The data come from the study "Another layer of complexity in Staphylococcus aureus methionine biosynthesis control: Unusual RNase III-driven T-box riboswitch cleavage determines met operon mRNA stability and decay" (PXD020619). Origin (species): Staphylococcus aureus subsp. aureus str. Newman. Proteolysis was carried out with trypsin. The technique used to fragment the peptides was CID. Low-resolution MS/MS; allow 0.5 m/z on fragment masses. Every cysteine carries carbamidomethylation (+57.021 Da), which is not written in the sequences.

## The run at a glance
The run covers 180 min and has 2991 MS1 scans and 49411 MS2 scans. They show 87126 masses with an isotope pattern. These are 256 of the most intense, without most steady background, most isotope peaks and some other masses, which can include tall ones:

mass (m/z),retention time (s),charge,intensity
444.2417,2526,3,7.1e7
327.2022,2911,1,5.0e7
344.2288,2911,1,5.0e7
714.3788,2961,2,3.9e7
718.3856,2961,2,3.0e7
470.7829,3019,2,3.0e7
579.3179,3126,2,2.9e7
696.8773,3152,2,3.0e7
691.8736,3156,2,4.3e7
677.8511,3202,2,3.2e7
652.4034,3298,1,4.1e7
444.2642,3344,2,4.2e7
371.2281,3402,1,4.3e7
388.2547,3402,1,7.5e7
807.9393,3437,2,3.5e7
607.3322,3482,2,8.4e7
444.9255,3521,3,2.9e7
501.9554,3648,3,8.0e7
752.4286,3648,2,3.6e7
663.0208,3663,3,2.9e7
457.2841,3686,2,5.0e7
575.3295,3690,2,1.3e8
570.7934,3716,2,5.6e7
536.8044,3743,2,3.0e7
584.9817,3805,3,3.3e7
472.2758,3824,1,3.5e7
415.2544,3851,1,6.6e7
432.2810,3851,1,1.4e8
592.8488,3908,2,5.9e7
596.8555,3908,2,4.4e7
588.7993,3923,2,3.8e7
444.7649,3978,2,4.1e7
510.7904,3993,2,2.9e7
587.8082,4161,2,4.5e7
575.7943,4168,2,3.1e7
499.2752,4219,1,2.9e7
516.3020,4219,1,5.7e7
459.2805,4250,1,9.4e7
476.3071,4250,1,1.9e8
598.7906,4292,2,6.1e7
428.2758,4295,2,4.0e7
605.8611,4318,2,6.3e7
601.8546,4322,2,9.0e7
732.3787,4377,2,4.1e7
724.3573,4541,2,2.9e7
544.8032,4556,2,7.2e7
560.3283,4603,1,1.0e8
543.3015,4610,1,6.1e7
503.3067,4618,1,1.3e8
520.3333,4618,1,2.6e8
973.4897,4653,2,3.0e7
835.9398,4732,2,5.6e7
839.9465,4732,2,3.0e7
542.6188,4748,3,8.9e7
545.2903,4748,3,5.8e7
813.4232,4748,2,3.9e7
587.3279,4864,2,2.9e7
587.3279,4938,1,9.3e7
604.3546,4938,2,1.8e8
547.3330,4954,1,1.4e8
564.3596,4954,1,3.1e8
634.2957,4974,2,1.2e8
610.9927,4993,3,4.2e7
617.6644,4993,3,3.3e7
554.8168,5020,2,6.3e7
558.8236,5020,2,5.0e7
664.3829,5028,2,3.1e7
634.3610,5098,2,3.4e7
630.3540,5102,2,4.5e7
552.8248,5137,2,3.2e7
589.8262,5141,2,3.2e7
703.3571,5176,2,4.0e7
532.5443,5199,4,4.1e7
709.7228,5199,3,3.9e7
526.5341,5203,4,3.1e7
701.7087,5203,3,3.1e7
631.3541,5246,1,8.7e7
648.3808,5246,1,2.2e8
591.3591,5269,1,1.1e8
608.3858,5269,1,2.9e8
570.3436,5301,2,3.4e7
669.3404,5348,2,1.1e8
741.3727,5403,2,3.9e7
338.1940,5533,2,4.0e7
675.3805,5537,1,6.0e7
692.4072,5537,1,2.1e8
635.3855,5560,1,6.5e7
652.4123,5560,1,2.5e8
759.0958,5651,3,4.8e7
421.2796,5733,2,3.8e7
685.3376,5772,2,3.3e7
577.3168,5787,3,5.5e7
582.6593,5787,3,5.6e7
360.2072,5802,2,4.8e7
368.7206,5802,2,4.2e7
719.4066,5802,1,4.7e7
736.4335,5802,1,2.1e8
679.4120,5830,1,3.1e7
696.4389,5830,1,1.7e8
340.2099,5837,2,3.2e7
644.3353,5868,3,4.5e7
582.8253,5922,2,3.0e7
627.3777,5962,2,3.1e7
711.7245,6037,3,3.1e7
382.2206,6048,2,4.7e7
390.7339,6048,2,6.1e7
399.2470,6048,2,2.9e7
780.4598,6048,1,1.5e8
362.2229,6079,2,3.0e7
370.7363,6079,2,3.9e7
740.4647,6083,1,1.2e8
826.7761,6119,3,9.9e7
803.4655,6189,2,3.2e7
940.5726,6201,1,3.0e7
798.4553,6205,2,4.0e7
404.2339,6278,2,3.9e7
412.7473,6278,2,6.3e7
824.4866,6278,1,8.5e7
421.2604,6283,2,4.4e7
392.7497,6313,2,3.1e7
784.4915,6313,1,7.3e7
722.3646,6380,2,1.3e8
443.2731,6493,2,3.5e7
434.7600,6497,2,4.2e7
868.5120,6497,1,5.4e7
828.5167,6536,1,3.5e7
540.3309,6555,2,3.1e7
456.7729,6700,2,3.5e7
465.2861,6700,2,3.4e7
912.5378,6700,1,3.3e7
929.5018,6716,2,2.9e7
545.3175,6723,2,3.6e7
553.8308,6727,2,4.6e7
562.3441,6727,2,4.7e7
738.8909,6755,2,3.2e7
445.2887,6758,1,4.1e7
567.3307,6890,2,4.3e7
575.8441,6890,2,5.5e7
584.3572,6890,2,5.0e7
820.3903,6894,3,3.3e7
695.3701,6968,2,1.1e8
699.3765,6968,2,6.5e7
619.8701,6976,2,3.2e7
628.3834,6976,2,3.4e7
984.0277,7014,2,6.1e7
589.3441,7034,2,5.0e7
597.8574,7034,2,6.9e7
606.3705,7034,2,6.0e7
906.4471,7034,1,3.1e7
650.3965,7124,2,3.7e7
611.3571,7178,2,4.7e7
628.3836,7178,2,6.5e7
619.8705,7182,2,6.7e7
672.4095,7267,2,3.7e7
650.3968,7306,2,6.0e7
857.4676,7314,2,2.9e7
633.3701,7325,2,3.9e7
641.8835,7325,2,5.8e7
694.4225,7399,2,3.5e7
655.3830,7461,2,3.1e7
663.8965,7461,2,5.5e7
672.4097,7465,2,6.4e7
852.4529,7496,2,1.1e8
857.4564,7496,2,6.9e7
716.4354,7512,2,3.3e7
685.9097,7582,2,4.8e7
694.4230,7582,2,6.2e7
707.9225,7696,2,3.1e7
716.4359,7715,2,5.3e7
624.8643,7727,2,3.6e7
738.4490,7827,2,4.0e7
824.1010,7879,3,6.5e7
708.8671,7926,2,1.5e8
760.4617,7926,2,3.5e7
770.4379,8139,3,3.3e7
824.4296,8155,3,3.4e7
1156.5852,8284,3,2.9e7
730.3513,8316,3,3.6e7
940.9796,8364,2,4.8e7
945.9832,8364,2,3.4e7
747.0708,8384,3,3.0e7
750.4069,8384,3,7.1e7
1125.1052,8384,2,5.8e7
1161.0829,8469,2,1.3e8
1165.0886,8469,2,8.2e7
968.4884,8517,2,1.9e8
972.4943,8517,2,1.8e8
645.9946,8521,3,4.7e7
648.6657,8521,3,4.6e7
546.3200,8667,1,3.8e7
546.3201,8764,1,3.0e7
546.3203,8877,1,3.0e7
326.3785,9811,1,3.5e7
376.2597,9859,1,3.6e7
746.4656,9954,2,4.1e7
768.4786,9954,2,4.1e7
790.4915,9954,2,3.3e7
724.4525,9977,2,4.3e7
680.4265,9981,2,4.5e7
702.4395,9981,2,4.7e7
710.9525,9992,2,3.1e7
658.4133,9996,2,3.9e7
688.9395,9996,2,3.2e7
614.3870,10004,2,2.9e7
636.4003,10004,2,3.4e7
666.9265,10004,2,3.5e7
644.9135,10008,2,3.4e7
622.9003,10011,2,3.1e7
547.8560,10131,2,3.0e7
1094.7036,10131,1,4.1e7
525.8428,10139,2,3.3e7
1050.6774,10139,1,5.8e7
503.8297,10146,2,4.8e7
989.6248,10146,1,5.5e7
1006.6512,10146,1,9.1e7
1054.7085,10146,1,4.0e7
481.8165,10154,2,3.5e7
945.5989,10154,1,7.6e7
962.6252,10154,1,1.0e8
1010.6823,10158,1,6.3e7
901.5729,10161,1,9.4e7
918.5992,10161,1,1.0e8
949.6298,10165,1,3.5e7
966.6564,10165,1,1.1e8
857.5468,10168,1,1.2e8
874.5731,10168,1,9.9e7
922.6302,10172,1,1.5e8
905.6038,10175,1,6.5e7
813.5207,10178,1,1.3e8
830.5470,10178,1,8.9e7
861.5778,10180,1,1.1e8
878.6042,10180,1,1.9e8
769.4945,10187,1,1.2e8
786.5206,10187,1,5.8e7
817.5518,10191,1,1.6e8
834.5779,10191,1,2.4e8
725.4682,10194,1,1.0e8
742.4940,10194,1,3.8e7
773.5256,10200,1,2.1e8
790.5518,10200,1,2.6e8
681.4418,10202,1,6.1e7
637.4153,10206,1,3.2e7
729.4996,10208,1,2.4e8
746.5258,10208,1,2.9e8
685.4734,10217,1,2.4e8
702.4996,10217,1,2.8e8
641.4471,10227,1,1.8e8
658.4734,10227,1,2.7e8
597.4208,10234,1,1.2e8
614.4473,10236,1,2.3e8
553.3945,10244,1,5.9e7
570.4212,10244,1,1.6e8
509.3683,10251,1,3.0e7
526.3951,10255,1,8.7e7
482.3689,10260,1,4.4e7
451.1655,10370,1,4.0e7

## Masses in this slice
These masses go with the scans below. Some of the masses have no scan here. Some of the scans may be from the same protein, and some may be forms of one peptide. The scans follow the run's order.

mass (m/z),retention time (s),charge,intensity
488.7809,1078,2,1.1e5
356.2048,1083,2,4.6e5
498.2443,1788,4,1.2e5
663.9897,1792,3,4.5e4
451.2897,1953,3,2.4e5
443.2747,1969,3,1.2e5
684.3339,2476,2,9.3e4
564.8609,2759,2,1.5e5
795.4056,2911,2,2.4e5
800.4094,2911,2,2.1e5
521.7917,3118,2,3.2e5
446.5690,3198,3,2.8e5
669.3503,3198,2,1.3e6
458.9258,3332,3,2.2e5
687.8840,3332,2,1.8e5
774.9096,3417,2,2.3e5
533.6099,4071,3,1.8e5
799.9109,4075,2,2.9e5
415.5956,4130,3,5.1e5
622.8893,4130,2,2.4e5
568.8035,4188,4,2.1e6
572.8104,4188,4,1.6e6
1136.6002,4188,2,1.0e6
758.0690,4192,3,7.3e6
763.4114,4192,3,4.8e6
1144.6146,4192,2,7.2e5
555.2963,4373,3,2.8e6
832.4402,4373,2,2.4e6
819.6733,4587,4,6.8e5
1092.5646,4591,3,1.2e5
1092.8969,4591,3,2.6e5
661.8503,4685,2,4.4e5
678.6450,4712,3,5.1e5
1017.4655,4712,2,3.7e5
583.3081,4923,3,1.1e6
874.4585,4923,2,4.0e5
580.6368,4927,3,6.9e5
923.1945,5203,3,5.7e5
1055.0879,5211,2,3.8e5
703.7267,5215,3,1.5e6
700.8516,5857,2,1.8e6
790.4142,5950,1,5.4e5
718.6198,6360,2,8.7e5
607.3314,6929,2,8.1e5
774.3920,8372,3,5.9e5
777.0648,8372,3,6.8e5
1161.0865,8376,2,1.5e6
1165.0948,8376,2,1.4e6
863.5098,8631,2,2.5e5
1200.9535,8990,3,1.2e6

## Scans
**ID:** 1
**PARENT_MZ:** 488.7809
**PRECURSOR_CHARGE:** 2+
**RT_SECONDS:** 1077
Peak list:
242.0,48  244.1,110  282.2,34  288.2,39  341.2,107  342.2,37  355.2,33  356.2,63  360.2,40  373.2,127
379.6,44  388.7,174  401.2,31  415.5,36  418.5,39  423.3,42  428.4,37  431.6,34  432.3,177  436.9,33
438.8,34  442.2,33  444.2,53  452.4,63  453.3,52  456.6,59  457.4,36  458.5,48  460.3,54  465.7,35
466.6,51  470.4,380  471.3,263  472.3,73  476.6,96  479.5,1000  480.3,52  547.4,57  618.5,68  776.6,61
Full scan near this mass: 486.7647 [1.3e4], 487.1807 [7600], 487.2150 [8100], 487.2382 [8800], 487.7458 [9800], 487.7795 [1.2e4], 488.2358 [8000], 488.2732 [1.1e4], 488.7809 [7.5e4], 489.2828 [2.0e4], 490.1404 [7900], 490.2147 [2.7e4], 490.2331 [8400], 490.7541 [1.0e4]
Possible sequences:
- LSGTAEK(+8)PR(+10) | 0.99
Peaks accounted for: 479.5 p-H2O^2; 432.3 y8^2; 388.7 y7^2; 341.2 b4-H2O; 618.5 y5; 776.6 y7; 547.4 y4; 418.5 y3; 282.2 y2

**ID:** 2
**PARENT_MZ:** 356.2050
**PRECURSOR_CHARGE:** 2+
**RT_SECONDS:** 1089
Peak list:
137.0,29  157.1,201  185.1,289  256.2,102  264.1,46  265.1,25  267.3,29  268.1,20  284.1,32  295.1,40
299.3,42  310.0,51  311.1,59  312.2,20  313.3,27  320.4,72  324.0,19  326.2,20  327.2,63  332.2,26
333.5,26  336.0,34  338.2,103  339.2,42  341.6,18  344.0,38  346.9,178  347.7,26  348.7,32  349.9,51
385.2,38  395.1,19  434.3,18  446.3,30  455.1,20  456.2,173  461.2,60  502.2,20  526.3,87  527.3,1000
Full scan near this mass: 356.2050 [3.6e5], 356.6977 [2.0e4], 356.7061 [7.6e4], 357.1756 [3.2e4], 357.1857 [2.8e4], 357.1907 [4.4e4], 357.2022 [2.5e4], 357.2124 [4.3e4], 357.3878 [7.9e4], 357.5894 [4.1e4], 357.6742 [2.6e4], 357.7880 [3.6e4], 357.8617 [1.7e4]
Possible sequences:
- ALAEAAR(+10) | 0.99
Peaks accounted for: 527.3 y5; 185.1 y1 or b2; 157.1 a2; 456.2 y4 or b5; 256.2 y2 or b3; 327.2 y3; 385.2 b4

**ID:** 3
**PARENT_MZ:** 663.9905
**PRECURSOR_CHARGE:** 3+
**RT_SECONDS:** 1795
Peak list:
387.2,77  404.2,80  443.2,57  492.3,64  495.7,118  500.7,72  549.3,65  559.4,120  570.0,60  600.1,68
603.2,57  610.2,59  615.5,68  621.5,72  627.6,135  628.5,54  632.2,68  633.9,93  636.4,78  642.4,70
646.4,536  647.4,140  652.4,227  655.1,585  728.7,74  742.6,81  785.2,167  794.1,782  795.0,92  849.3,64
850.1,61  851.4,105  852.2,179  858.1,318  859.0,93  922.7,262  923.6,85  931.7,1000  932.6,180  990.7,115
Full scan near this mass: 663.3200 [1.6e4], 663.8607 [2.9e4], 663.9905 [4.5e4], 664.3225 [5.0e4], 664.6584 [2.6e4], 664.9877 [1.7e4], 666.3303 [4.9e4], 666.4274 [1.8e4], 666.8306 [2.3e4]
Possible sequences:
- KCDIRPDDSKEQLEEK | 0.99
Peaks accounted for: 931.7 y15^2; 794.1 y13^2; 646.4 y5; 858.1 b14^2; 922.7 b15^2 or y15-H2O^2; 647.4 y5 isotope; 495.7 y8^2; 990.7 y8; 851.4 y14^2; 404.2 b3; 621.5 y15^3; 500.7 b8^2

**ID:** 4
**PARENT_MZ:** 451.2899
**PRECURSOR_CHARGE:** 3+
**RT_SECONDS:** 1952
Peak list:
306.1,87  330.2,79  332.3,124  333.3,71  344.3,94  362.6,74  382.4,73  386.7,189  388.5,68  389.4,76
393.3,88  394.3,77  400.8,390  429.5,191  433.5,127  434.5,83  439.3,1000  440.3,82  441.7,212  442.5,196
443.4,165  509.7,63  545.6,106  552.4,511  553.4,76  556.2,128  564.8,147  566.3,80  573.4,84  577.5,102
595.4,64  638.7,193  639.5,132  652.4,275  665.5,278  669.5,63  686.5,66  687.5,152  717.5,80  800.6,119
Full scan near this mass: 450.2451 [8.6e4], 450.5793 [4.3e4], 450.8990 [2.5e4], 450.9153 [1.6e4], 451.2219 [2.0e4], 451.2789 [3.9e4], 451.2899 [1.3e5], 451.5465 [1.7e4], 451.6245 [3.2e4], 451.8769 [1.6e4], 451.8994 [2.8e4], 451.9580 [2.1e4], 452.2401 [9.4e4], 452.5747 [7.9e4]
Possible sequences:
- SK(+8)K(+8)PVMLIGVGAK(+8) | 0.99
Peaks accounted for: 439.3 y5; 552.4 y6; 400.8 b7^2; 665.5 y7; 687.5 b6; 564.8 y11^2; 332.3 a3; 800.6 b7; 344.3 b6^2; 553.4 y6 isotope; 382.4 y4; 669.5 b6-H2O

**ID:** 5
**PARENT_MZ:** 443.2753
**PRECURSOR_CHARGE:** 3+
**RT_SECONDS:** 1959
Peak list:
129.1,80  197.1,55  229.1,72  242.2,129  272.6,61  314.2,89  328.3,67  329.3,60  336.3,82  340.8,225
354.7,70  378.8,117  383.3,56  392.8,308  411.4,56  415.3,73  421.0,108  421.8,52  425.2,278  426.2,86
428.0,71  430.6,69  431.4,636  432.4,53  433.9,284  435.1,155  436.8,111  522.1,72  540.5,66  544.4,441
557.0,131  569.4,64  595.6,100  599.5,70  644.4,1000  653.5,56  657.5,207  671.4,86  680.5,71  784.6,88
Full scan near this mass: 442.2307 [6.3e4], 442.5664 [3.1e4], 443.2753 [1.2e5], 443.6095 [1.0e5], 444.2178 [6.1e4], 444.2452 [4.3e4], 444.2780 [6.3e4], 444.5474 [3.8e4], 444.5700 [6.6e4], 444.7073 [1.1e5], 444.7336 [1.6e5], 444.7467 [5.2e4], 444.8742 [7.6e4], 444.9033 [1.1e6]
Possible sequences:
- SKKPVMLIGVGAK | 0.90
Peaks accounted for: 431.4 y5; 544.4 y6; 392.8 b7^2; 657.5 y7; 557.0 y11^2; 784.6 b7; 671.4 b6; 336.3 b6^2; 129.1 y1-H2O; 540.5 b5; 653.5 b6-H2O; 432.4 y5 isotope

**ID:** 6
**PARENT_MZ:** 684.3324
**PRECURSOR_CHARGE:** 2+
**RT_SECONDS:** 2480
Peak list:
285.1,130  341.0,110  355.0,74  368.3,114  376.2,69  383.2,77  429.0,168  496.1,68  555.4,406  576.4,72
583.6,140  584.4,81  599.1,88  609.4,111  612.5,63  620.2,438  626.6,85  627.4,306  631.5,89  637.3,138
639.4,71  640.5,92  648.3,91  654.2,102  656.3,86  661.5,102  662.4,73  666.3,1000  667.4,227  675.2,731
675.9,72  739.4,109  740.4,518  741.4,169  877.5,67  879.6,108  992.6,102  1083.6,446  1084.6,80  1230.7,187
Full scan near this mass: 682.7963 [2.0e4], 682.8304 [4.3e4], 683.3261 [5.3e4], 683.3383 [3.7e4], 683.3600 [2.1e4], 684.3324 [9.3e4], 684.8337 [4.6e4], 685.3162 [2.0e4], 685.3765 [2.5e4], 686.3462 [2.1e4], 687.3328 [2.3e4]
Possible sequences:
- HFGSTVYTVNDK | 0.99
Peaks accounted for: 675.2 p-H2O^2; 1083.6 y10; 1230.7 y11; 285.1 b2; 739.4 y6; 992.6 b9; 1084.6 y10 isotope; 576.4 y5; 376.2 y3

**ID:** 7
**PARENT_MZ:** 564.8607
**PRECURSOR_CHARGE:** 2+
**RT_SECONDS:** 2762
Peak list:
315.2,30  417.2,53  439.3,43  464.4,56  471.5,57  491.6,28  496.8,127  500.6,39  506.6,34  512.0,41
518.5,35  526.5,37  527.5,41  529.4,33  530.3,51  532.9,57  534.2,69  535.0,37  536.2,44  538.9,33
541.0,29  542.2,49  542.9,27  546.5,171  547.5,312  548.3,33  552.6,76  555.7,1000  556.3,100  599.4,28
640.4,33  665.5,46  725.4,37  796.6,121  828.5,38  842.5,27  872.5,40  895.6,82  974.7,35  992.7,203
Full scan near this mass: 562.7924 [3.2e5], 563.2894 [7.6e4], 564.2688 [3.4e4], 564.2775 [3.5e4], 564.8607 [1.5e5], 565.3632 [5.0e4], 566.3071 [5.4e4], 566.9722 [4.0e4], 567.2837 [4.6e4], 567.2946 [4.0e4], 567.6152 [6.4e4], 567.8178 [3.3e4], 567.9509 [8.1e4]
Compared with scan 4, this peptide measures about 223.14 Da lighter. Recurring here: that scan's y5 and y7. Moved by the same mass: that scan's b6 to 464.4 (b4 here).
Possible sequences:
- K(+8)PVMLIGVGAK(+8) | 0.99
Peaks accounted for: 555.7 p-H2O^2; 992.7 y10; 496.8 y10^2; 796.6 y8; 895.6 y9; 464.4 b4; 665.5 y7; 439.3 y5; 828.5 b8-H2O; 974.7 b10; 315.2 b3-H2O

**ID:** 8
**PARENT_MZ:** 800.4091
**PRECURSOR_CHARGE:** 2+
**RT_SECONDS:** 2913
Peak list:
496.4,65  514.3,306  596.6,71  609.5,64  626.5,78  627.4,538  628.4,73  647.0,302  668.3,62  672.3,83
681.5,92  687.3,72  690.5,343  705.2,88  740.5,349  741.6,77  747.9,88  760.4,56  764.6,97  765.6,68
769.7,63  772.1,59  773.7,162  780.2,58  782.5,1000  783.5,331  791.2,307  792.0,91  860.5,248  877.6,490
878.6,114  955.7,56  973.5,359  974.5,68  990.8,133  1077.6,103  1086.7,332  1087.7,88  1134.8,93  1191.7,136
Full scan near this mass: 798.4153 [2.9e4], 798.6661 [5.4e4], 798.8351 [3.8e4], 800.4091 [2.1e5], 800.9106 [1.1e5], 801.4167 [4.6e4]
Possible sequences:
- GYSTGGSLHIITNNR(+10) | 0.99
Peaks accounted for: 627.4 y5; 877.6 y7; 973.5 b10; 740.5 y6; 690.5 y13^2; 1086.7 b11; 791.2 p-H2O^2; 514.3 y4; 647.0 y12^2; 860.5 b9 or y7-NH3; 1191.7 y11; 990.8 y8; 878.6 y7 isotope; 1077.6 y9; 1134.8 y10; 681.5 y13-H2O^2; 1087.7 b11 isotope; 741.6 y6 isotope; 628.4 y5 isotope; 596.6 y11^2; 974.5 b10 isotope; 609.5 y5-H2O; 772.1 y14^2; 955.7 b10-H2O

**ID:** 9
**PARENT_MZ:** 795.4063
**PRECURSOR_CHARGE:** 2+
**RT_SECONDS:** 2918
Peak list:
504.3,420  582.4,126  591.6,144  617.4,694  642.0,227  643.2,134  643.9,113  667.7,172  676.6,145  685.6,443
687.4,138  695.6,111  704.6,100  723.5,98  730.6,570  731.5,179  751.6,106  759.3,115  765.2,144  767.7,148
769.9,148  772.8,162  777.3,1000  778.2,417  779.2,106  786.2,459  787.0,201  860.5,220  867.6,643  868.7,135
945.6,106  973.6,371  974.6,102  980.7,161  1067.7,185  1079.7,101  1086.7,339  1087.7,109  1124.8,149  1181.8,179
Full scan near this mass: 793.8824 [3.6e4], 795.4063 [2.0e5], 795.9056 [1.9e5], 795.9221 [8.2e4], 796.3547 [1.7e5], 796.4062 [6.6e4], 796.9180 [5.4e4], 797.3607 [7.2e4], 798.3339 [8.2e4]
Against scan 8, the neutral mass is about 10.01 Da lighter. Recurring here: scan 8's b10 and b11. Shifted by that mass: scan 8's y4 to 504.3, y5 to 617.4, y6 to 730.6, y7 to 867.6, y8 to 980.7.
Possible sequences:
- GYSTGGSLHIITNNR | 0.99
Peaks accounted for: 617.4 y5; 867.6 y7; 730.6 y6; 786.2 p-H2O^2; 685.6 y13^2; 504.3 y4; 973.6 b10; 1086.7 b11; 642.0 y12^2; 860.5 b9; 1067.7 y9; 1181.8 y11; 731.5 y6 isotope; 980.7 y8; 1124.8 y10; 591.6 y11^2; 868.7 y7 isotope; 1087.7 b11 isotope; 945.6 a10; 974.6 b10 isotope; 723.5 b8

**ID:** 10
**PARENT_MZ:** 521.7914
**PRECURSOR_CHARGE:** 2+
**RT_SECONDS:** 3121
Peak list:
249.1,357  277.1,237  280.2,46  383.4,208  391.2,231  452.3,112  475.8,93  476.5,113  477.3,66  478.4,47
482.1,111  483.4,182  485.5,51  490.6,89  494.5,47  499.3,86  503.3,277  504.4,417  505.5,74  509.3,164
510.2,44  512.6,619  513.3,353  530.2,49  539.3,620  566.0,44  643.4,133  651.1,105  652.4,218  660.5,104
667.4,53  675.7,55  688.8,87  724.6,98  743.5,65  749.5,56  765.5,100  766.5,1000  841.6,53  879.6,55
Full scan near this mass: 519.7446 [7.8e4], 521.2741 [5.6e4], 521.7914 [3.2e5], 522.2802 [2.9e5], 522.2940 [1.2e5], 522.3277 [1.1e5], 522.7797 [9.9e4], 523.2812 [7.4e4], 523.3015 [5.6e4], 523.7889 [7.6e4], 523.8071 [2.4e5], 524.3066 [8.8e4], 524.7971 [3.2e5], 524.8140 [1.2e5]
Possible sequences:
- YLNLGVNNK(+8) | 0.50
- YLNIGVNNK(+8) | 0.50
Mass alone cannot separate the I and L versions.
Peaks accounted for under the best match: 766.5 y7; 539.3 y5; 512.6 p-H2O^2; 504.4 b4; 249.1 a2; 277.1 b2; 391.2 b3; 652.4 y6; 383.4 y3; 643.4 b6-NH3; 660.5 b6; 505.5 b4 isotope; 749.5 y7-NH3; 879.6 y8

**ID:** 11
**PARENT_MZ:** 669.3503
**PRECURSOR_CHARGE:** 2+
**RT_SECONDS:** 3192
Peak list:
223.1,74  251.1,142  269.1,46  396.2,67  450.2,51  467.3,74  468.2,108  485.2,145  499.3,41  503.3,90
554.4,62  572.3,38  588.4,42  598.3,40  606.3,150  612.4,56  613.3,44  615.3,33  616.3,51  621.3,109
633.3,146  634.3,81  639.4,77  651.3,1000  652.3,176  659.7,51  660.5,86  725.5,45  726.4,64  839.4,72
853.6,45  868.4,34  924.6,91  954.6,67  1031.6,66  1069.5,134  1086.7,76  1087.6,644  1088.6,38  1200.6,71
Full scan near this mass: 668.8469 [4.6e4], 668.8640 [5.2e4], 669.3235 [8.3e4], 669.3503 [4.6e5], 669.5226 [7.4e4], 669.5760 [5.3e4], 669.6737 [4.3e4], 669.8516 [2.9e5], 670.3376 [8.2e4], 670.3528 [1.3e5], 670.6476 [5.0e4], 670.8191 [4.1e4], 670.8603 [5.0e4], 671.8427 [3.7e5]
Possible sequences:
- HIYAQIIDDNK(+8) | 0.99
Peaks accounted for: 1087.6 y9; 485.2 b4; 251.1 b2; 1069.5 b9; 468.2 b4-NH3; 924.6 y8; 660.5 p-H2O^2; 467.3 b4-H2O; 223.1 a2; 839.4 b7; 1200.6 y10; 396.2 b3-H2O; 954.6 b8; 726.4 b6; 612.4 y5; 269.1 y2; 853.6 y7; 725.5 y6; 499.3 y4; 1088.6 y9 isotope

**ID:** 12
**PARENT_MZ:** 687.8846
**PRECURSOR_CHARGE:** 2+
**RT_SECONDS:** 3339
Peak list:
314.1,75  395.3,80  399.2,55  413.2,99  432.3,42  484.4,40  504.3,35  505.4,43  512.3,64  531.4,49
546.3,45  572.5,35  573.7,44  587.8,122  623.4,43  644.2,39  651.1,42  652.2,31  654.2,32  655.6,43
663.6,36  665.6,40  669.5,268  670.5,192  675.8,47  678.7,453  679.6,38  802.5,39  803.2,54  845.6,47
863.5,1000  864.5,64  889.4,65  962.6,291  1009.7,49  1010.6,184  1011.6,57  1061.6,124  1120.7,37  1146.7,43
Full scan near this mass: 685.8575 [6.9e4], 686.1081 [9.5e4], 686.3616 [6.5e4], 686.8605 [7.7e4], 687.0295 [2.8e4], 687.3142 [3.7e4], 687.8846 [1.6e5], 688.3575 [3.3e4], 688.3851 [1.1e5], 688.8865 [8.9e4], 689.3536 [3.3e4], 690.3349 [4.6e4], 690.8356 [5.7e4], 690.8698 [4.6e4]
Possible sequences:
- EAIVVPVYKNDK | 0.99
Peaks accounted for: 863.5 y7; 678.7 p-H2O^2; 962.6 y8; 1061.6 y9; 587.8 y10^2; 413.2 b4; 395.3 b4-H2O; 314.1 b3; 512.3 b5; 864.5 y7 isotope; 531.4 y9^2; 845.6 y7-H2O; 623.4 y11^2; 432.3 y7^2; 484.4 a5; 504.3 y4

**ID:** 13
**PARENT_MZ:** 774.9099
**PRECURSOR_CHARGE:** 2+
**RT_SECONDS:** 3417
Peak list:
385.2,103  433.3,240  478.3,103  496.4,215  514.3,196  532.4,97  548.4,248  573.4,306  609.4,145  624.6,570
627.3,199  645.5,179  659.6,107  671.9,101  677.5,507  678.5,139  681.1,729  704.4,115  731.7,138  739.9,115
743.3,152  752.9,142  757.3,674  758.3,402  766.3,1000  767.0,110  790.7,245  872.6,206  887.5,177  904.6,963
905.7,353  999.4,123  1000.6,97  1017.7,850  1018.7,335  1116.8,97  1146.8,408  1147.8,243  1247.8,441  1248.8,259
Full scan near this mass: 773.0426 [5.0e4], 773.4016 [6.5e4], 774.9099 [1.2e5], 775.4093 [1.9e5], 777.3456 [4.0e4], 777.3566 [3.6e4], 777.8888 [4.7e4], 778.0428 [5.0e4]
Possible sequences:
- STLTEINIEDTKGK | 0.99
Peaks accounted for: 766.3 p-H2O^2; 904.6 y8; 1017.7 y9; 681.1 y12^2; 624.6 y11^2; 677.5 y6; 1247.8 y11; 1146.8 y10; 905.7 y8 isotope; 1018.7 y9 isotope; 1248.8 y11 isotope; 548.4 y5; 1147.8 y10 isotope; 433.3 y4; 872.6 b8; 627.3 b6-H2O; 514.3 b5-H2O; 645.5 b6; 887.5 y8-NH3; 678.5 y6 isotope; 731.7 y13^2; 385.2 b4-H2O; 532.4 b5

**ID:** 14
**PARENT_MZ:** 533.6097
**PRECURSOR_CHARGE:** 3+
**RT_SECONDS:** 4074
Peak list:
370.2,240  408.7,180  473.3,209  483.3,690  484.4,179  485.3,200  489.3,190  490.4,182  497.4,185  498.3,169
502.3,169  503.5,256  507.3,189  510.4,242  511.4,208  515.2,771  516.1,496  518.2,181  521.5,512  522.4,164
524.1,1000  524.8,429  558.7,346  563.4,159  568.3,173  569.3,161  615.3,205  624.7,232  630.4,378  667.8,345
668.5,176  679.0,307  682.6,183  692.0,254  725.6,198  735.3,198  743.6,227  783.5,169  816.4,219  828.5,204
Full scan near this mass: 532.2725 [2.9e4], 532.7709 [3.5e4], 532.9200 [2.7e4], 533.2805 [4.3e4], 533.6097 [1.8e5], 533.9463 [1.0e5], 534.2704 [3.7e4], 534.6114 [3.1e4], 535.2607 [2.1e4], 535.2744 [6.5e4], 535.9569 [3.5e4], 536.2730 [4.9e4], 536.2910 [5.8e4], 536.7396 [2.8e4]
Possible sequences:
- AK(+8)FENGQWFIQGR(+10) | 0.98
Peaks accounted for: 483.3 y4; 630.4 y5; 558.7 y9^2 or b9^2; 370.2 y3; 816.4 y6; 615.3 b10^2; 485.3 b8^2; 408.7 y6^2; 783.5 b7

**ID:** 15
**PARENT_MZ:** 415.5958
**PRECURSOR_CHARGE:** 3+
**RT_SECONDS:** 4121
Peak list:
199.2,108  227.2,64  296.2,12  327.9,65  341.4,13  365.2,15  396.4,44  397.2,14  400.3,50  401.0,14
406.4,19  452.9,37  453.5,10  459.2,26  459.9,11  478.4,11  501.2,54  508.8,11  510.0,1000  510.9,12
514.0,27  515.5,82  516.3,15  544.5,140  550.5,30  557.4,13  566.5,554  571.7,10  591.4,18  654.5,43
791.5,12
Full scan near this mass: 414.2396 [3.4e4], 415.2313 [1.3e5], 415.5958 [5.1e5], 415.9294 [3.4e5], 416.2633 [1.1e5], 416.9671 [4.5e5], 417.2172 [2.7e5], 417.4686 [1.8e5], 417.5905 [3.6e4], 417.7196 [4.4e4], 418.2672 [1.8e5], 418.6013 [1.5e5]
Possible sequences:
- ILNIHPSLLPK | 0.99
Peaks accounted for: 510.0 y9^2; 566.5 y10^2; 199.2 a2; 327.9 y6^2; 396.4 y7^2; 654.5 y6; 452.9 y8^2; 591.4 b5; 557.4 y5; 791.5 y7

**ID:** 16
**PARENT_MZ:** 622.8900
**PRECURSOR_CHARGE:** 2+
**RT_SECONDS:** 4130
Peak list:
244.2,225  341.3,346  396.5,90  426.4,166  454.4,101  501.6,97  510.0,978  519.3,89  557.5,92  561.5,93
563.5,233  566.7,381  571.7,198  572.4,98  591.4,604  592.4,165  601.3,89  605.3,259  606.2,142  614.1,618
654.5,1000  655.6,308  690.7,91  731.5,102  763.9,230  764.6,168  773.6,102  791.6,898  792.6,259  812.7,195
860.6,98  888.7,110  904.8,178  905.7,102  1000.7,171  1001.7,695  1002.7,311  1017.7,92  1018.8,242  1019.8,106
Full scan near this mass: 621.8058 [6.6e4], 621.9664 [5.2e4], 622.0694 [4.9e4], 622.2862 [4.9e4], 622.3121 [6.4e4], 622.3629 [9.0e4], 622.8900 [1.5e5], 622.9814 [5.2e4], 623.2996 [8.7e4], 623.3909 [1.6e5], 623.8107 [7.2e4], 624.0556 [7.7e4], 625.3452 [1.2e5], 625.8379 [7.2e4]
Same neutral mass as scan 15, at another charge and at about the same time. Shared peaks include that scan's b5, y5, y6, y7, y7^2, y9^2 and y10^2.
Possible sequences:
- ILNIHPSLLPK | 0.99
Peaks accounted for: 654.5 y6; 510.0 y9^2; 791.6 y7; 1001.7 b9; 614.1 p-H2O^2; 591.4 b5; 566.7 y10^2; 341.3 b3; 1002.7 b9 isotope; 655.6 y6 isotope; 792.6 y7 isotope; 1018.8 y9; 244.2 y2; 904.8 y8; 1000.7 y9-H2O; 426.4 a4; 592.4 b5 isotope; 888.7 b8; 1019.8 y9 isotope; 905.7 y8 isotope; 773.6 y7-H2O; 454.4 b4; 557.5 y5; 396.5 y7^2

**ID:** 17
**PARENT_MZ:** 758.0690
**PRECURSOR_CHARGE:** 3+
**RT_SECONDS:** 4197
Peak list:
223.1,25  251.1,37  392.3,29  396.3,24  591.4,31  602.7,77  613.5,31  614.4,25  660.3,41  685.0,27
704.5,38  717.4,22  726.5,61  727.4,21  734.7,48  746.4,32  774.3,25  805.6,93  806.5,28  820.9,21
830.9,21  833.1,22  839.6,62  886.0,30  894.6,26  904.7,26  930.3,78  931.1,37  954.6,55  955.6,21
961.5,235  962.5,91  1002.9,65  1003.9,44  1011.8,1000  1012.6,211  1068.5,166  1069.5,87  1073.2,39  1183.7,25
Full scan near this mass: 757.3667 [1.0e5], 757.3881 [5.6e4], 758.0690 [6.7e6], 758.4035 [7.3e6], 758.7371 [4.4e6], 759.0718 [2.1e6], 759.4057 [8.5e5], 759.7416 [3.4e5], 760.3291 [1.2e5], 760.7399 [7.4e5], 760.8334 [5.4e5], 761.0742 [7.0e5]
Relative to scan 11, the neutral mass is about 934.50 Da heavier. Recurring here: that scan's b2, b6, b7 and b8.
Possible sequences:
- HIYAQIIDDNKGVTLAQASSK | 0.99
Peaks accounted for: 1011.8 y19^2; 961.5 y10; 1068.5 y20^2; 805.6 y8; 962.5 y10 isotope; 930.3 y18^2; 839.6 b7; 726.5 b6; 954.6 b8; 734.7 b13^2; 704.5 y7; 251.1 b2; 591.4 y6; 613.5 b5; 392.3 y4; 806.5 y8 isotope; 685.0 b12^2; 904.7 y9; 894.6 y17^2; 1183.7 b10; 717.4 y14^2; 727.4 b6 isotope; 955.6 b8 isotope

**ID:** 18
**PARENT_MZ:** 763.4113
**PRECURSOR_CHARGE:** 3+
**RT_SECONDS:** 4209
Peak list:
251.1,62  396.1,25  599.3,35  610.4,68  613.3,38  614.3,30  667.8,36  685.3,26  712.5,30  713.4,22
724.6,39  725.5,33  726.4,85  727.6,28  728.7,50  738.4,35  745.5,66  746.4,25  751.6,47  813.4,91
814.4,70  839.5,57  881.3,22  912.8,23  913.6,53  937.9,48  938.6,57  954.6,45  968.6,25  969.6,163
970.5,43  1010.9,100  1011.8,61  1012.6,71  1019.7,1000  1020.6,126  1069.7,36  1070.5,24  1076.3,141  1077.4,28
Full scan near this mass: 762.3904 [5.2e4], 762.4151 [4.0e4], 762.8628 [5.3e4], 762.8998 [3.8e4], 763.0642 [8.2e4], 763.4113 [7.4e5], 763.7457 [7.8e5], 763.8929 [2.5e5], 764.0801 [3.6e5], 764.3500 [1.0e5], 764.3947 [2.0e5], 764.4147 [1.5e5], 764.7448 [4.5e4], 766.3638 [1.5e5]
Relative to scan 17, the neutral mass is about 16.03 Da heavier. Shared peaks include scan 17's b2, b5, b6, b7 and b8. Shifted by that mass, divided by the ion's charge: scan 17's y19^2 to 1019.7, y20^2 to 1076.3.
Possible sequences:
- HIYAQIIDDNK(+8)GVTLAQASSK(+8) | 0.99
Peaks accounted for: 1019.7 y19^2; 969.6 y10; 1076.3 y20^2; 1010.9 y19-H2O^2 or y19-NH3^2; 813.4 y8; 726.4 b6; 610.4 y12^2; 251.1 b2; 839.5 b7; 954.6 b8; 970.5 y10 isotope; 613.3 b5; 1069.7 b9; 599.3 y6; 738.4 b13^2; 712.5 y7; 727.6 b6 isotope; 396.1 b3-H2O; 1070.5 b9 isotope

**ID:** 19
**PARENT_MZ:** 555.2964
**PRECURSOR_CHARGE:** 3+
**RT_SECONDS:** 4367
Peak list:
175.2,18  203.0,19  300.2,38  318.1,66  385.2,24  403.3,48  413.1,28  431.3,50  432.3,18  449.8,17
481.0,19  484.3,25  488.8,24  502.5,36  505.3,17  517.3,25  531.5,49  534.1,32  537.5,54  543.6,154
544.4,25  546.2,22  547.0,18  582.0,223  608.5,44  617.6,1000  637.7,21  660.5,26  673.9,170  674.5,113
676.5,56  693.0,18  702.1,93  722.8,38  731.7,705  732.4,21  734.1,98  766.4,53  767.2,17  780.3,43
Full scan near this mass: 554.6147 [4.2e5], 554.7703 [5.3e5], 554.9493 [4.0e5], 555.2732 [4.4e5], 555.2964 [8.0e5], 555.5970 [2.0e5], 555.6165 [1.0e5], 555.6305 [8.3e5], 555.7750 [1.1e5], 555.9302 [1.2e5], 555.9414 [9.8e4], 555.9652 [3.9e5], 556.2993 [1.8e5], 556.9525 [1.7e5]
Possible sequences:
- DSDIATTATKVELATK | 0.99
Peaks accounted for: 617.6 y12^2; 731.7 y14^2; 582.0 y11^2; 543.6 b11-H2O^2 or y5-H2O; 318.1 b3; 431.3 b4; 531.5 y10^2; 300.2 b3-H2O; 502.5 b5; 660.5 y6; 484.3 b5-H2O

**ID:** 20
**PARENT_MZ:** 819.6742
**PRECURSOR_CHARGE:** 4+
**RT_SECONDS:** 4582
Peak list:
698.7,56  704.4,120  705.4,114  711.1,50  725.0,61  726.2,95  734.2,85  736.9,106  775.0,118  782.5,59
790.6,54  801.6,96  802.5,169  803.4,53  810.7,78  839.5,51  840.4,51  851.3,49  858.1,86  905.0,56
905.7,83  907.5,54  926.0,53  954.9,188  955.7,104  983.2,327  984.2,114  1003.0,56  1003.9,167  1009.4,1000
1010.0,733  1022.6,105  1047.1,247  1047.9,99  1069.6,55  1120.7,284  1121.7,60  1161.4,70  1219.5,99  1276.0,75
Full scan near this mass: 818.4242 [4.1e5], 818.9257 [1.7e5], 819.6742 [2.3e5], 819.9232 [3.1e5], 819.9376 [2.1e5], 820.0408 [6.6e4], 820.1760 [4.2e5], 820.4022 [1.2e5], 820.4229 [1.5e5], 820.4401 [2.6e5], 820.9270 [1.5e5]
Compared with scan 18, the neutral mass is about 987.46 Da heavier. The peaks in common include that scan's b6, b7 and b9.
Possible sequences:
- HIYAQIIDDNKGVTLAQASSKDSDIATTATK | 0.90
Peaks accounted for: 1009.4 y29^3; 983.2 y20^2; 1047.1 y21^2 or y30^3; 954.9 y19^2 or y28^3; 802.5 y8-H2O; 775.0 y23^3; 1022.6 y10; 726.2 b6; 858.1 b24^3; 905.0 y18^2; 1069.6 b9; 907.5 y9; 839.5 b7

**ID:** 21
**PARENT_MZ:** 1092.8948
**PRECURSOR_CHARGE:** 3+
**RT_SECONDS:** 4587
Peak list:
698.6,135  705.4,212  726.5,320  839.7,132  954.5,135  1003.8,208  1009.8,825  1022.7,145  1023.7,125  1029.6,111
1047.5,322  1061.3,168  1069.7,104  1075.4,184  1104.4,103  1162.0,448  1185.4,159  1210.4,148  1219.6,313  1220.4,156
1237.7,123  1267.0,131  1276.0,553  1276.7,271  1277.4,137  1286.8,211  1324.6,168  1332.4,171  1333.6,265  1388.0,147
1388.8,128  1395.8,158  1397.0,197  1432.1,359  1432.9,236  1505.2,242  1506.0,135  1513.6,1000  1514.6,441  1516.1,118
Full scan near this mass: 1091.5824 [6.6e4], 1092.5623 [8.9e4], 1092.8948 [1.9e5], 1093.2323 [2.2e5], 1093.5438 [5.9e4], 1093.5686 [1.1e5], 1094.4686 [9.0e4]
Possible sequences:
- HIYAQIIDDN(deam)KGVTLAQASSKDSDIATTATK | 0.45
- HIYAQIIDDNKGVTLAQ(deam)ASSKDSDIATTATK | 0.35
The fragments leave the site open.
Peaks accounted for under the best match: 1513.6 y29^2; 1009.8 y29^3; 1276.0 y25^2; 1162.0 y23^2; 1432.1 y28^2; 1047.5 y21^2 or y30^3; 726.5 b6; 1219.6 y24^2; 705.4 y7; 1286.8 b24^2; 1397.0 y27^2; 1324.6 y13; 1185.4 b22^2; 1395.8 y14; 1022.7 y10; 698.6 y14^2 or y21^3; 954.5 b8 or y19^2; 839.7 b7; 1237.7 y12; 1069.7 b9; 1104.4 y22^2

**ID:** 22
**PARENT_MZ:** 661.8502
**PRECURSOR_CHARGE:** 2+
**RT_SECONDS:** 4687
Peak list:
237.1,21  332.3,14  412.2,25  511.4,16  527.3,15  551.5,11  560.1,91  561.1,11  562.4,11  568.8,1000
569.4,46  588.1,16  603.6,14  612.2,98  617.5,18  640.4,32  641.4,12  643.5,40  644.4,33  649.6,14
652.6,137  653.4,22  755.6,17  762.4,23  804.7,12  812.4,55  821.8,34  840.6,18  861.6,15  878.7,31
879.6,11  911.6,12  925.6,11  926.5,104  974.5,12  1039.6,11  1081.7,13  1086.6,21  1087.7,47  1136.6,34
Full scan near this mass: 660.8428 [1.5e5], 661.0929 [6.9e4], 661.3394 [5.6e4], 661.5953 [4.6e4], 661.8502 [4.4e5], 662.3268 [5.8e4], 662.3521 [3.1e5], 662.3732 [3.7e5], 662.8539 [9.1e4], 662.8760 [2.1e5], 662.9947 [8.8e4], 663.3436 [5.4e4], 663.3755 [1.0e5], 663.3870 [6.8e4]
Possible sequences:
- VSPINGDLDGLGR(+10) | 0.99
Peaks accounted for: 568.8 y11^2; 652.6 p-H2O^2; 926.5 y9; 612.2 y12^2; 560.1 y11-H2O^2; 812.4 y8; 1136.6 y11; 640.4 y6; 412.2 y4; 527.3 y5; 641.4 y6 isotope

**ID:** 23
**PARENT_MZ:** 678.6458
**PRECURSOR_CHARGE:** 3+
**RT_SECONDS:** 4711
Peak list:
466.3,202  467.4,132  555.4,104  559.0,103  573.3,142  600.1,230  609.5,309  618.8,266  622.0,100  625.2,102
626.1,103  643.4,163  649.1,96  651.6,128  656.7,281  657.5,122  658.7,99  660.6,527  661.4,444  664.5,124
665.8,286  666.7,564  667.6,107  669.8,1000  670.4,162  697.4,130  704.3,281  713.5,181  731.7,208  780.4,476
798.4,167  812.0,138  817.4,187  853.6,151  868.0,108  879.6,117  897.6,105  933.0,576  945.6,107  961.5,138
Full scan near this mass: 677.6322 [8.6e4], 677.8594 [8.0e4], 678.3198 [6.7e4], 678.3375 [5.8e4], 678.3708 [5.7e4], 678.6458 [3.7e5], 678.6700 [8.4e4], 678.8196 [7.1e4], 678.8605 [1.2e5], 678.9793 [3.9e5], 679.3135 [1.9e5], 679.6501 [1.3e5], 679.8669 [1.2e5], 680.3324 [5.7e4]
Possible sequences:
- HTTDELTYQQLMDESSK(+8) | 0.99
Peaks accounted for: 669.8 y11^2; 609.5 b10^2; 665.8 b11^2; 704.3 y6; 618.8 y10^2; 817.4 y7; 798.4 b7; 853.6 b14^2; 573.3 y5; 961.5 b8; 697.4 b6; 945.6 y8

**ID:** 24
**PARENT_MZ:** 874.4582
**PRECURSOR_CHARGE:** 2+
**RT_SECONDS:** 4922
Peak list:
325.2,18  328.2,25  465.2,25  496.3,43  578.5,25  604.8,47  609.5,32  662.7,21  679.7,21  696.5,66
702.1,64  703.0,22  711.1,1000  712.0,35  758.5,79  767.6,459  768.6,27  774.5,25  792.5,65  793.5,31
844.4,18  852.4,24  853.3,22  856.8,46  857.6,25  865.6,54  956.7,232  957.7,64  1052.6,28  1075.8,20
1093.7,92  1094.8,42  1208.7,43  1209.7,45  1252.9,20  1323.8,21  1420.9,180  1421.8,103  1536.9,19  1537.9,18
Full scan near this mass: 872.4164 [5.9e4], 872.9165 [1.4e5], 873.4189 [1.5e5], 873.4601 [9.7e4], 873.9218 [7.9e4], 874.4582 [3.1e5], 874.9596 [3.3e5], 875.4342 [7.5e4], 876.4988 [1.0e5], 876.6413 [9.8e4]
Possible sequences:
- TILPDDHPYSIGNLGK(+8) | 0.99
Peaks accounted for: 711.1 y13^2; 767.6 y14^2; 956.7 y9; 1420.9 y13; 1421.8 y13 isotope; 1093.7 y10; 758.5 y14-H2O^2; 696.5 y7; 792.5 b7; 957.7 y9 isotope; 865.6 p-H2O^2; 1208.7 y11; 496.3 y5; 1094.8 y10 isotope; 609.5 y6; 793.5 b7 isotope; 1052.6 b9; 774.5 b7-H2O; 328.2 b3; 1323.8 y12; 1075.8 y10-H2O; 1252.9 b11; 1536.9 b14; 325.2 y3; 1537.9 b14 isotope

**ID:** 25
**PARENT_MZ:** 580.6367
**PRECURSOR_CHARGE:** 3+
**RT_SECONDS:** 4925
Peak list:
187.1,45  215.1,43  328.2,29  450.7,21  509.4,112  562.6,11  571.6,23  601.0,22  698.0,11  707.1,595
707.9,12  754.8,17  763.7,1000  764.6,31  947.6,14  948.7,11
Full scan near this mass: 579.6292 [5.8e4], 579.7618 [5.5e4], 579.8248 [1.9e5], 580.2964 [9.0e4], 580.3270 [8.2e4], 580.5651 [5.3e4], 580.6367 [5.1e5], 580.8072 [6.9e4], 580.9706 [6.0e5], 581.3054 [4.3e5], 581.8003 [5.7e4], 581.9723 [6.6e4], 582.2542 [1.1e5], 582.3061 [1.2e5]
Against scan 24, the neutral mass is about 8.01 Da lighter. Recurring here: scan 24's b3. Shifted by that mass, divided by the ion's charge: that scan's y13^2 to 707.1, y14^2 to 763.7.
Possible sequences:
- TILPDDHPYSIGNLGK | 0.90
Peaks accounted for: 763.7 y14^2; 707.1 y13^2; 509.4 y14^3; 215.1 b2; 328.2 b3; 601.0 y11^2

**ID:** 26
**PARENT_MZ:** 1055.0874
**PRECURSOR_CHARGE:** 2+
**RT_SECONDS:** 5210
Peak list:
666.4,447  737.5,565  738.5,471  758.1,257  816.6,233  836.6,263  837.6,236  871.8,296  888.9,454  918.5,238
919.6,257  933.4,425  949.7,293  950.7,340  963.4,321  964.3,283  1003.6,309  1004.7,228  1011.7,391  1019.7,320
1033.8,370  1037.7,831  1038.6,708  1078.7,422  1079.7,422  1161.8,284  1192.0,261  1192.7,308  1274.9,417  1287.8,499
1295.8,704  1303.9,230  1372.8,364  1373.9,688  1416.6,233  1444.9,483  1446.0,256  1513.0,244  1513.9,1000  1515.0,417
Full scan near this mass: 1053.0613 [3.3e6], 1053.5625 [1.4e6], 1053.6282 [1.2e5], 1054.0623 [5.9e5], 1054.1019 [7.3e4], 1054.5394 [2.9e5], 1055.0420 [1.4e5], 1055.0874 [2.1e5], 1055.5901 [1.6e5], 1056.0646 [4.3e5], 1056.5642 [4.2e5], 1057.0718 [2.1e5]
Possible sequences:
- IALANNPSHLEIVAPVVEGR(+10) | 0.90
Peaks accounted for: 737.5 y7; 666.4 y6; 1078.7 y10; 1372.8 b13; 963.4 y18^2 or b19^2; 949.7 y9; 836.6 y8; 1192.0 y11; 1513.0 y14; 918.5 b9

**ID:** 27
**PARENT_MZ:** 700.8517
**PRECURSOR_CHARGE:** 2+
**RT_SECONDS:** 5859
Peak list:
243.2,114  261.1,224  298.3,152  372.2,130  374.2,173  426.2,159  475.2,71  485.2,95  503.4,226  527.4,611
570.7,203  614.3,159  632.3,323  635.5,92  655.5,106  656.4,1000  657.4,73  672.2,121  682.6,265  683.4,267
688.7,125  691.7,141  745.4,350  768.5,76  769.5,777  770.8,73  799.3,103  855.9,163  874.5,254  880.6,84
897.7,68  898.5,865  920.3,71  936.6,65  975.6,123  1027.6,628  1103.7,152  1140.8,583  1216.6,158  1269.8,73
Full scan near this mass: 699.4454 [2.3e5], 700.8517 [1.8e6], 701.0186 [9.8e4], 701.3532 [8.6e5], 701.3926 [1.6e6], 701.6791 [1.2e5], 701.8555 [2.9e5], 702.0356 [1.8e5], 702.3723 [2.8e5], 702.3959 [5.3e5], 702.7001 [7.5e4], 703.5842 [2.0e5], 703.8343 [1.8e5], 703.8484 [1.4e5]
Possible sequences:
- MELEEIETQLR(+10) | 0.99
Peaks accounted for: 656.4 y5; 898.5 y7; 769.5 y6; 1027.6 y8; 527.4 y4; 1140.8 y9; 745.4 b6; 632.3 b5; 874.5 b7; 503.4 b4; 261.1 b2; 570.7 y9^2; 374.2 b3; 614.3 b5-H2O; 426.2 y3; 1216.6 b10; 298.3 y2; 1103.7 b9; 691.7 p-H2O^2; 975.6 b8; 243.2 b2-H2O; 485.2 b4-H2O; 635.5 y10^2; 657.4 y5 isotope; 1269.8 y10; 475.2 a4

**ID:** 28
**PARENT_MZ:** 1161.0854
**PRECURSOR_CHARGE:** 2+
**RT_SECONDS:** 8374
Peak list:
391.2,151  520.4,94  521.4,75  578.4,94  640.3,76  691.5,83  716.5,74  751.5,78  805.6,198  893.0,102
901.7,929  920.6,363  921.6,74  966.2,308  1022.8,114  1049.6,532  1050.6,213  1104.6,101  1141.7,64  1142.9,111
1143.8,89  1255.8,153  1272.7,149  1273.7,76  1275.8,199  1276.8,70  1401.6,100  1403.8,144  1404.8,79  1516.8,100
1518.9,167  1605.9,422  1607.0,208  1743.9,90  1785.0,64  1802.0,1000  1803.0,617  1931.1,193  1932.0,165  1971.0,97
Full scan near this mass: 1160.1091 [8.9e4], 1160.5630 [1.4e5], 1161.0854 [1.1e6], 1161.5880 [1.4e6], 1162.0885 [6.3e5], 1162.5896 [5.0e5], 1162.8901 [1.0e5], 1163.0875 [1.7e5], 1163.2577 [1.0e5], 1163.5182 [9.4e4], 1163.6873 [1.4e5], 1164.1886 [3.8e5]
Possible sequences:
- NYIEPVSDQIIEDNLGGIFGK | 0.99
Peaks accounted for: 1802.0 y17; 901.7 y17^2; 1803.0 y17 isotope; 1049.6 y10; 1605.9 y15; 920.6 y9; 966.2 y18^2; 1050.6 y10 isotope; 1607.0 y15 isotope; 1275.8 y12; 805.6 y8; 1931.1 y18; 1518.9 y14; 1932.0 y18 isotope; 1255.8 b11-NH3; 391.2 b3; 1272.7 b11; 1403.8 y13; 1022.8 y19^2; 1401.6 b12; 1516.8 b13; 1971.0 b18; 578.4 y6; 520.4 b4; 1743.9 b15; 691.5 y7; 1404.8 y13 isotope; 1273.7 b11 isotope; 521.4 y5; 716.5 b6; 921.6 y9 isotope; 1276.8 y12 isotope; 1141.7 b10-H2O; 1785.0 y17-NH3

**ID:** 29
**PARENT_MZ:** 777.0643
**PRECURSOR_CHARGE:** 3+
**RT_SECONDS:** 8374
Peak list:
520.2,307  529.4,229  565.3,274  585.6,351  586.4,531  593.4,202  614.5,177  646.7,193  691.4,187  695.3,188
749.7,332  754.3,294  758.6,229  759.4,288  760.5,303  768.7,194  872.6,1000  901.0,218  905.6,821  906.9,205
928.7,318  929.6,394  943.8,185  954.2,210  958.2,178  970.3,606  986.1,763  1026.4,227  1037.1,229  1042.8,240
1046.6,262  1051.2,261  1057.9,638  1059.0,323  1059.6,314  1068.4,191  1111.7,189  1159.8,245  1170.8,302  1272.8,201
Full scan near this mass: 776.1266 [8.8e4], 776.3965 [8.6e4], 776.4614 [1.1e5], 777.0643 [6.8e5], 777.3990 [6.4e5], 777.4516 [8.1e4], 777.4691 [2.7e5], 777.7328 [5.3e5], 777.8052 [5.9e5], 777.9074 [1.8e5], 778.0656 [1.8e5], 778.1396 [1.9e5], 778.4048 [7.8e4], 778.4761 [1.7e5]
Relative to scan 28, the neutral mass is about 8.01 Da heavier. Recurring here: that scan's b4 and b11. Shifted by that mass, divided by the ion's charge: that scan's y6 to 586.4, y9 to 928.7, y10 to 1057.9, y17^2 to 905.6, y18^2 to 970.3.
Possible sequences:
- NYIEPVSDQIIEDNLGGIFGK(+8) | 0.90
Peaks accounted for: 872.6 b15^2; 905.6 y17^2; 986.1 b18^2; 1057.9 y10; 970.3 y18^2; 586.4 y6; 929.6 b17^2; 1059.0 y10 isotope; 928.7 y9; 1059.6 b19^2; 520.2 b4; 1170.8 y11; 1046.6 b9; 1159.8 b10; 529.4 y5 or y10^2; 901.0 b16^2; 1272.8 b11

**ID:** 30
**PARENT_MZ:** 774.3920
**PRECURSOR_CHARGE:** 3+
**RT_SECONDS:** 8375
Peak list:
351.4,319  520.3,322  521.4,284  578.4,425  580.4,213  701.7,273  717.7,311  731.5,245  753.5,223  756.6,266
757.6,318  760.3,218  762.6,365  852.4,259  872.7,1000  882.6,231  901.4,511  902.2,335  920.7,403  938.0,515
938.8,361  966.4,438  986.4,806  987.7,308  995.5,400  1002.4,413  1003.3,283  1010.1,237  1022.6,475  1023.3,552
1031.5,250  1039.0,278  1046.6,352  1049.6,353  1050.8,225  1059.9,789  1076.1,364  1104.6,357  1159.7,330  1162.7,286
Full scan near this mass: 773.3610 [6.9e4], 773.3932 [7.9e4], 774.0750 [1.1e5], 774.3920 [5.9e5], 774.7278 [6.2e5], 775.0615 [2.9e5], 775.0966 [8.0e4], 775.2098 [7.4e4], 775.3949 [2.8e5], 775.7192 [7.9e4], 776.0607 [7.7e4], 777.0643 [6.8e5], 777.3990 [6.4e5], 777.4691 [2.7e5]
The same neutral mass as scan 28, at another charge and at about the same time. Shared peaks include that scan's b4, y5, y6, y10, y18^2 and y19^2.
Possible sequences:
- NYIEPVSDQIIEDNLGGIFGK | 0.99
Peaks accounted for: 872.7 b15^2; 986.4 b18^2; 1059.9 b19^2; 901.4 b16^2 or y17^2; 1022.6 y19^2; 966.4 y18^2; 578.4 y6; 920.7 y9 or b17-H2O^2; 1104.6 y20^2; 1049.6 y10; 1046.6 b9; 1159.7 b10; 520.3 b4; 351.4 y3; 1162.7 y11; 521.4 y5; 701.7 b12^2; 1050.8 y10 isotope; 760.3 y14^2; 580.4 b10^2

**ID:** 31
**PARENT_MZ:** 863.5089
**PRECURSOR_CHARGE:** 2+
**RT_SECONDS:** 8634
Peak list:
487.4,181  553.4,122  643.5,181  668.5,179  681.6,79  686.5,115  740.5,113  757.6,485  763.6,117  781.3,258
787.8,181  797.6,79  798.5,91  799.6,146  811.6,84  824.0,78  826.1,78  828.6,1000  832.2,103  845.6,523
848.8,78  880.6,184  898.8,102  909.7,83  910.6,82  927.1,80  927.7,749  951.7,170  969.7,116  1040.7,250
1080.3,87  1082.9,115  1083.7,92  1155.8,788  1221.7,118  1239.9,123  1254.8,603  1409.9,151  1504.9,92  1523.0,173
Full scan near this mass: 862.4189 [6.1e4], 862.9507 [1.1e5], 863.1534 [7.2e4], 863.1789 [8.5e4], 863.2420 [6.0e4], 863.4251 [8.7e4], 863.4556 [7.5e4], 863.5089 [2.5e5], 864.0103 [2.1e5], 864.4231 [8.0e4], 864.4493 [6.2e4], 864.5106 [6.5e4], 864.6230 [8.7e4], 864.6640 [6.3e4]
Possible sequences:
- LGTSIVDIVANGVGLLGK | 0.99
Peaks accounted for: 828.6 y9; 1155.8 y12; 927.7 y10; 1254.8 y13; 757.6 y8; 1040.7 y11; 880.6 b9-H2O; 487.4 y5; 643.5 y7; 668.5 b7-H2O; 1523.0 b16; 951.7 b10-H2O; 1409.9 b15; 799.6 b8; 553.4 b6-H2O; 1221.7 b13-H2O; 969.7 b10; 686.5 b7; 740.5 y8-NH3; 1083.7 b11; 811.6 y9-NH3; 909.7 y10-H2O

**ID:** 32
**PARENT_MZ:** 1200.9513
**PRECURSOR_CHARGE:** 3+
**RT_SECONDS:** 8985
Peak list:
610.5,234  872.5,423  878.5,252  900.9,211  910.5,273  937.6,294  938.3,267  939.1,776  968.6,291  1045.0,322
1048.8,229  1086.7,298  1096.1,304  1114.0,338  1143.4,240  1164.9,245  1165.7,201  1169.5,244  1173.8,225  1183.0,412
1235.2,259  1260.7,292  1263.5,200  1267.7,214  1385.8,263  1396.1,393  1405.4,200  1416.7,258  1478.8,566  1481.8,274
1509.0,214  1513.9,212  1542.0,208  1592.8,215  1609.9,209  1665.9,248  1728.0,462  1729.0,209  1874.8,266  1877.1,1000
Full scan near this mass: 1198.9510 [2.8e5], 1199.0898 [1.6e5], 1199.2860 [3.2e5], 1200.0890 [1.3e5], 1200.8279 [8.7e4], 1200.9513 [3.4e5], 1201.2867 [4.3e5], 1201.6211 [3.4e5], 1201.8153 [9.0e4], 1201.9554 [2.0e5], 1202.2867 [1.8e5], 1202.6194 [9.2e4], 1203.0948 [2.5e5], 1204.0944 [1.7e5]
Possible sequences:
- SASEVDAIVEEALAQDVPTIVDVYVDPNAAPLPGK(+8) | 0.60
Peaks accounted for: 1728.0 b17; 872.5 b9 or y9; 1045.0 y20^2; 1086.7 y11; 937.6 y18^2; 1385.8 b14; 1513.9 b15; 1729.0 b17 isotope; 1542.0 b30^2

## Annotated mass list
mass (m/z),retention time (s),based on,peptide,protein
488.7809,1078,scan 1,LSGTAEK(+8)PR(+10),rplR
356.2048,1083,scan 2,ALAEAAR(+10),rplR
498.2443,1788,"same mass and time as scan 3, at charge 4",KCDIRPDDSKEQLEEK,purN
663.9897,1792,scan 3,KCDIRPDDSKEQLEEK,purN
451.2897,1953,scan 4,SK(+8)K(+8)PVMLIGVGAK(+8),poxB
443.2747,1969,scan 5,SKKPVMLIGVGAK,poxB
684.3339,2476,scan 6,HFGSTVYTVNDK,Uncharacterized protein (A0A0H3KAH3)
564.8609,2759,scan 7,K(+8)PVMLIGVGAK(+8),poxB
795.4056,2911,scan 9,GYSTGGSLHIITNNR,odhA
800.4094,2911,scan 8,GYSTGGSLHIITNNR(+10),odhA
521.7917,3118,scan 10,YLNLGVNNK(+8) (I or L uncertain),poxB
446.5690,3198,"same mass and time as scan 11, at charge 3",HIYAQIIDDNK(+8),rplR
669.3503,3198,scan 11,HIYAQIIDDNK(+8),rplR
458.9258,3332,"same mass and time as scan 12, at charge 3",EAIVVPVYKNDK,dltA
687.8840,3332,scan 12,EAIVVPVYKNDK,dltA
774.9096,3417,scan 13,STLTEINIEDTKGK,accB
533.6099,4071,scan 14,AK(+8)FENGQWFIQGR(+10),dltA
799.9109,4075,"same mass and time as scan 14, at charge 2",AK(+8)FENGQWFIQGR(+10),dltA
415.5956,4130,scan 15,ILNIHPSLLPK,purN
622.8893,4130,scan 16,ILNIHPSLLPK,purN
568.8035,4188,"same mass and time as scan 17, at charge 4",HIYAQIIDDNKGVTLAQASSK,rplR
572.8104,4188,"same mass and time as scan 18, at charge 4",HIYAQIIDDNK(+8)GVTLAQASSK(+8),rplR
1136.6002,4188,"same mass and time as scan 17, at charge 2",HIYAQIIDDNKGVTLAQASSK,rplR
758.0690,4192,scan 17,HIYAQIIDDNKGVTLAQASSK,rplR
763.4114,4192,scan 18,HIYAQIIDDNK(+8)GVTLAQASSK(+8),rplR
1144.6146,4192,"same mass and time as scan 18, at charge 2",HIYAQIIDDNK(+8)GVTLAQASSK(+8),rplR
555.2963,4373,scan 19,DSDIATTATKVELATK,rplR
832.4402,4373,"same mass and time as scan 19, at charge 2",DSDIATTATKVELATK,rplR
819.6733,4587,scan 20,HIYAQIIDDNKGVTLAQASSKDSDIATTATK,rplR
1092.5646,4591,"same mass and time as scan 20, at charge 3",HIYAQIIDDNKGVTLAQASSKDSDIATTATK,rplR
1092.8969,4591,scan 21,HIYAQIIDDN(deam)KGVTLAQASSKDSDIATTATK (only a guess),"rplR, if the peptide is right"
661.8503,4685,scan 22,VSPINGDLDGLGR(+10),Uncharacterized protein (A0A0H3KAH3)
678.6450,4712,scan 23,HTTDELTYQQLMDESSK(+8),dltA
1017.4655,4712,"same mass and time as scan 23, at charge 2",HTTDELTYQQLMDESSK(+8),dltA
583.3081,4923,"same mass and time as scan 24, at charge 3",TILPDDHPYSIGNLGK(+8),poxB
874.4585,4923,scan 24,TILPDDHPYSIGNLGK(+8),poxB
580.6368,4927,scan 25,TILPDDHPYSIGNLGK,poxB
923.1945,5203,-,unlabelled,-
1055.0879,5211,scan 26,IALANNPSHLEIVAPVVEGR(+10),odhA
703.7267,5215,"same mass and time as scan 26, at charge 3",IALANNPSHLEIVAPVVEGR(+10),odhA
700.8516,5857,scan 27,MELEEIETQLR(+10),dltA
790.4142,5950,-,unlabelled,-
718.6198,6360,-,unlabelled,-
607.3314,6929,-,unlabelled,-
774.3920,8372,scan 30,NYIEPVSDQIIEDNLGGIFGK,Glutamyl-aminopeptidase (A0A0H3KEZ7)
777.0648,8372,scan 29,NYIEPVSDQIIEDNLGGIFGK(+8),Glutamyl-aminopeptidase (A0A0H3KEZ7)
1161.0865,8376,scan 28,NYIEPVSDQIIEDNLGGIFGK,Glutamyl-aminopeptidase (A0A0H3KEZ7)
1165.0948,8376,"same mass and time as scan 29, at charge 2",NYIEPVSDQIIEDNLGGIFGK(+8),Glutamyl-aminopeptidase (A0A0H3KEZ7)
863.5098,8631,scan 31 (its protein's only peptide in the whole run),LGTSIVDIVANGVGLLGK,Phenol-soluble modulin beta 2 (A0A0H3KSC6) (rests on one peptide)
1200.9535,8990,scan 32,SASEVDAIVEEALAQDVPTIVDVYVDPNAAPLPGK(+8) (uncertain),"poxB, if the peptide is right"

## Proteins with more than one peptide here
- Scans 1, 2, 11, 17, 18, 19 and 20: 6 peptides of Large ribosomal subunit protein uL18 (rplR, A6QJ76). These scans cover residues 22-30, 39-75 and 107-113 of its 119 residues. Scan 21 may belong here too.
- Scans 3, 15 and 16: 2 peptides of Phosphoribosylglycinamide formyltransferase (purN, A0A0H3KC25). These scans cover residues 106-116 and 155-170 of its 188 residues.
- Scans 4, 5, 7, 10, 24 and 25: 4 peptides of Pyruvate oxidase (poxB, A0A0H3KIX5). These scans cover residues 203-215, 240-255 and 393-401 of its 579 residues. Scan 32 may belong here too.
- Scans 6 and 22: 2 peptides of Uncharacterized protein (NWMN_2434, A0A0H3KAH3). These scans cover residues 83-94 and 249-261 of its 322 residues.
- Scans 8, 9 and 26: 2 peptides of 2-oxoglutarate dehydrogenase E1 component (odhA, A6QGW6). These scans cover residues 308-327 and 376-390 of its 932 residues.
- Scans 12, 14, 23 and 27: 4 peptides of D-alanine--D-alanyl carrier protein ligase (dltA, A6QFE3). These scans cover residues 23-39, 367-379, 391-401 and 408-419 of its 485 residues.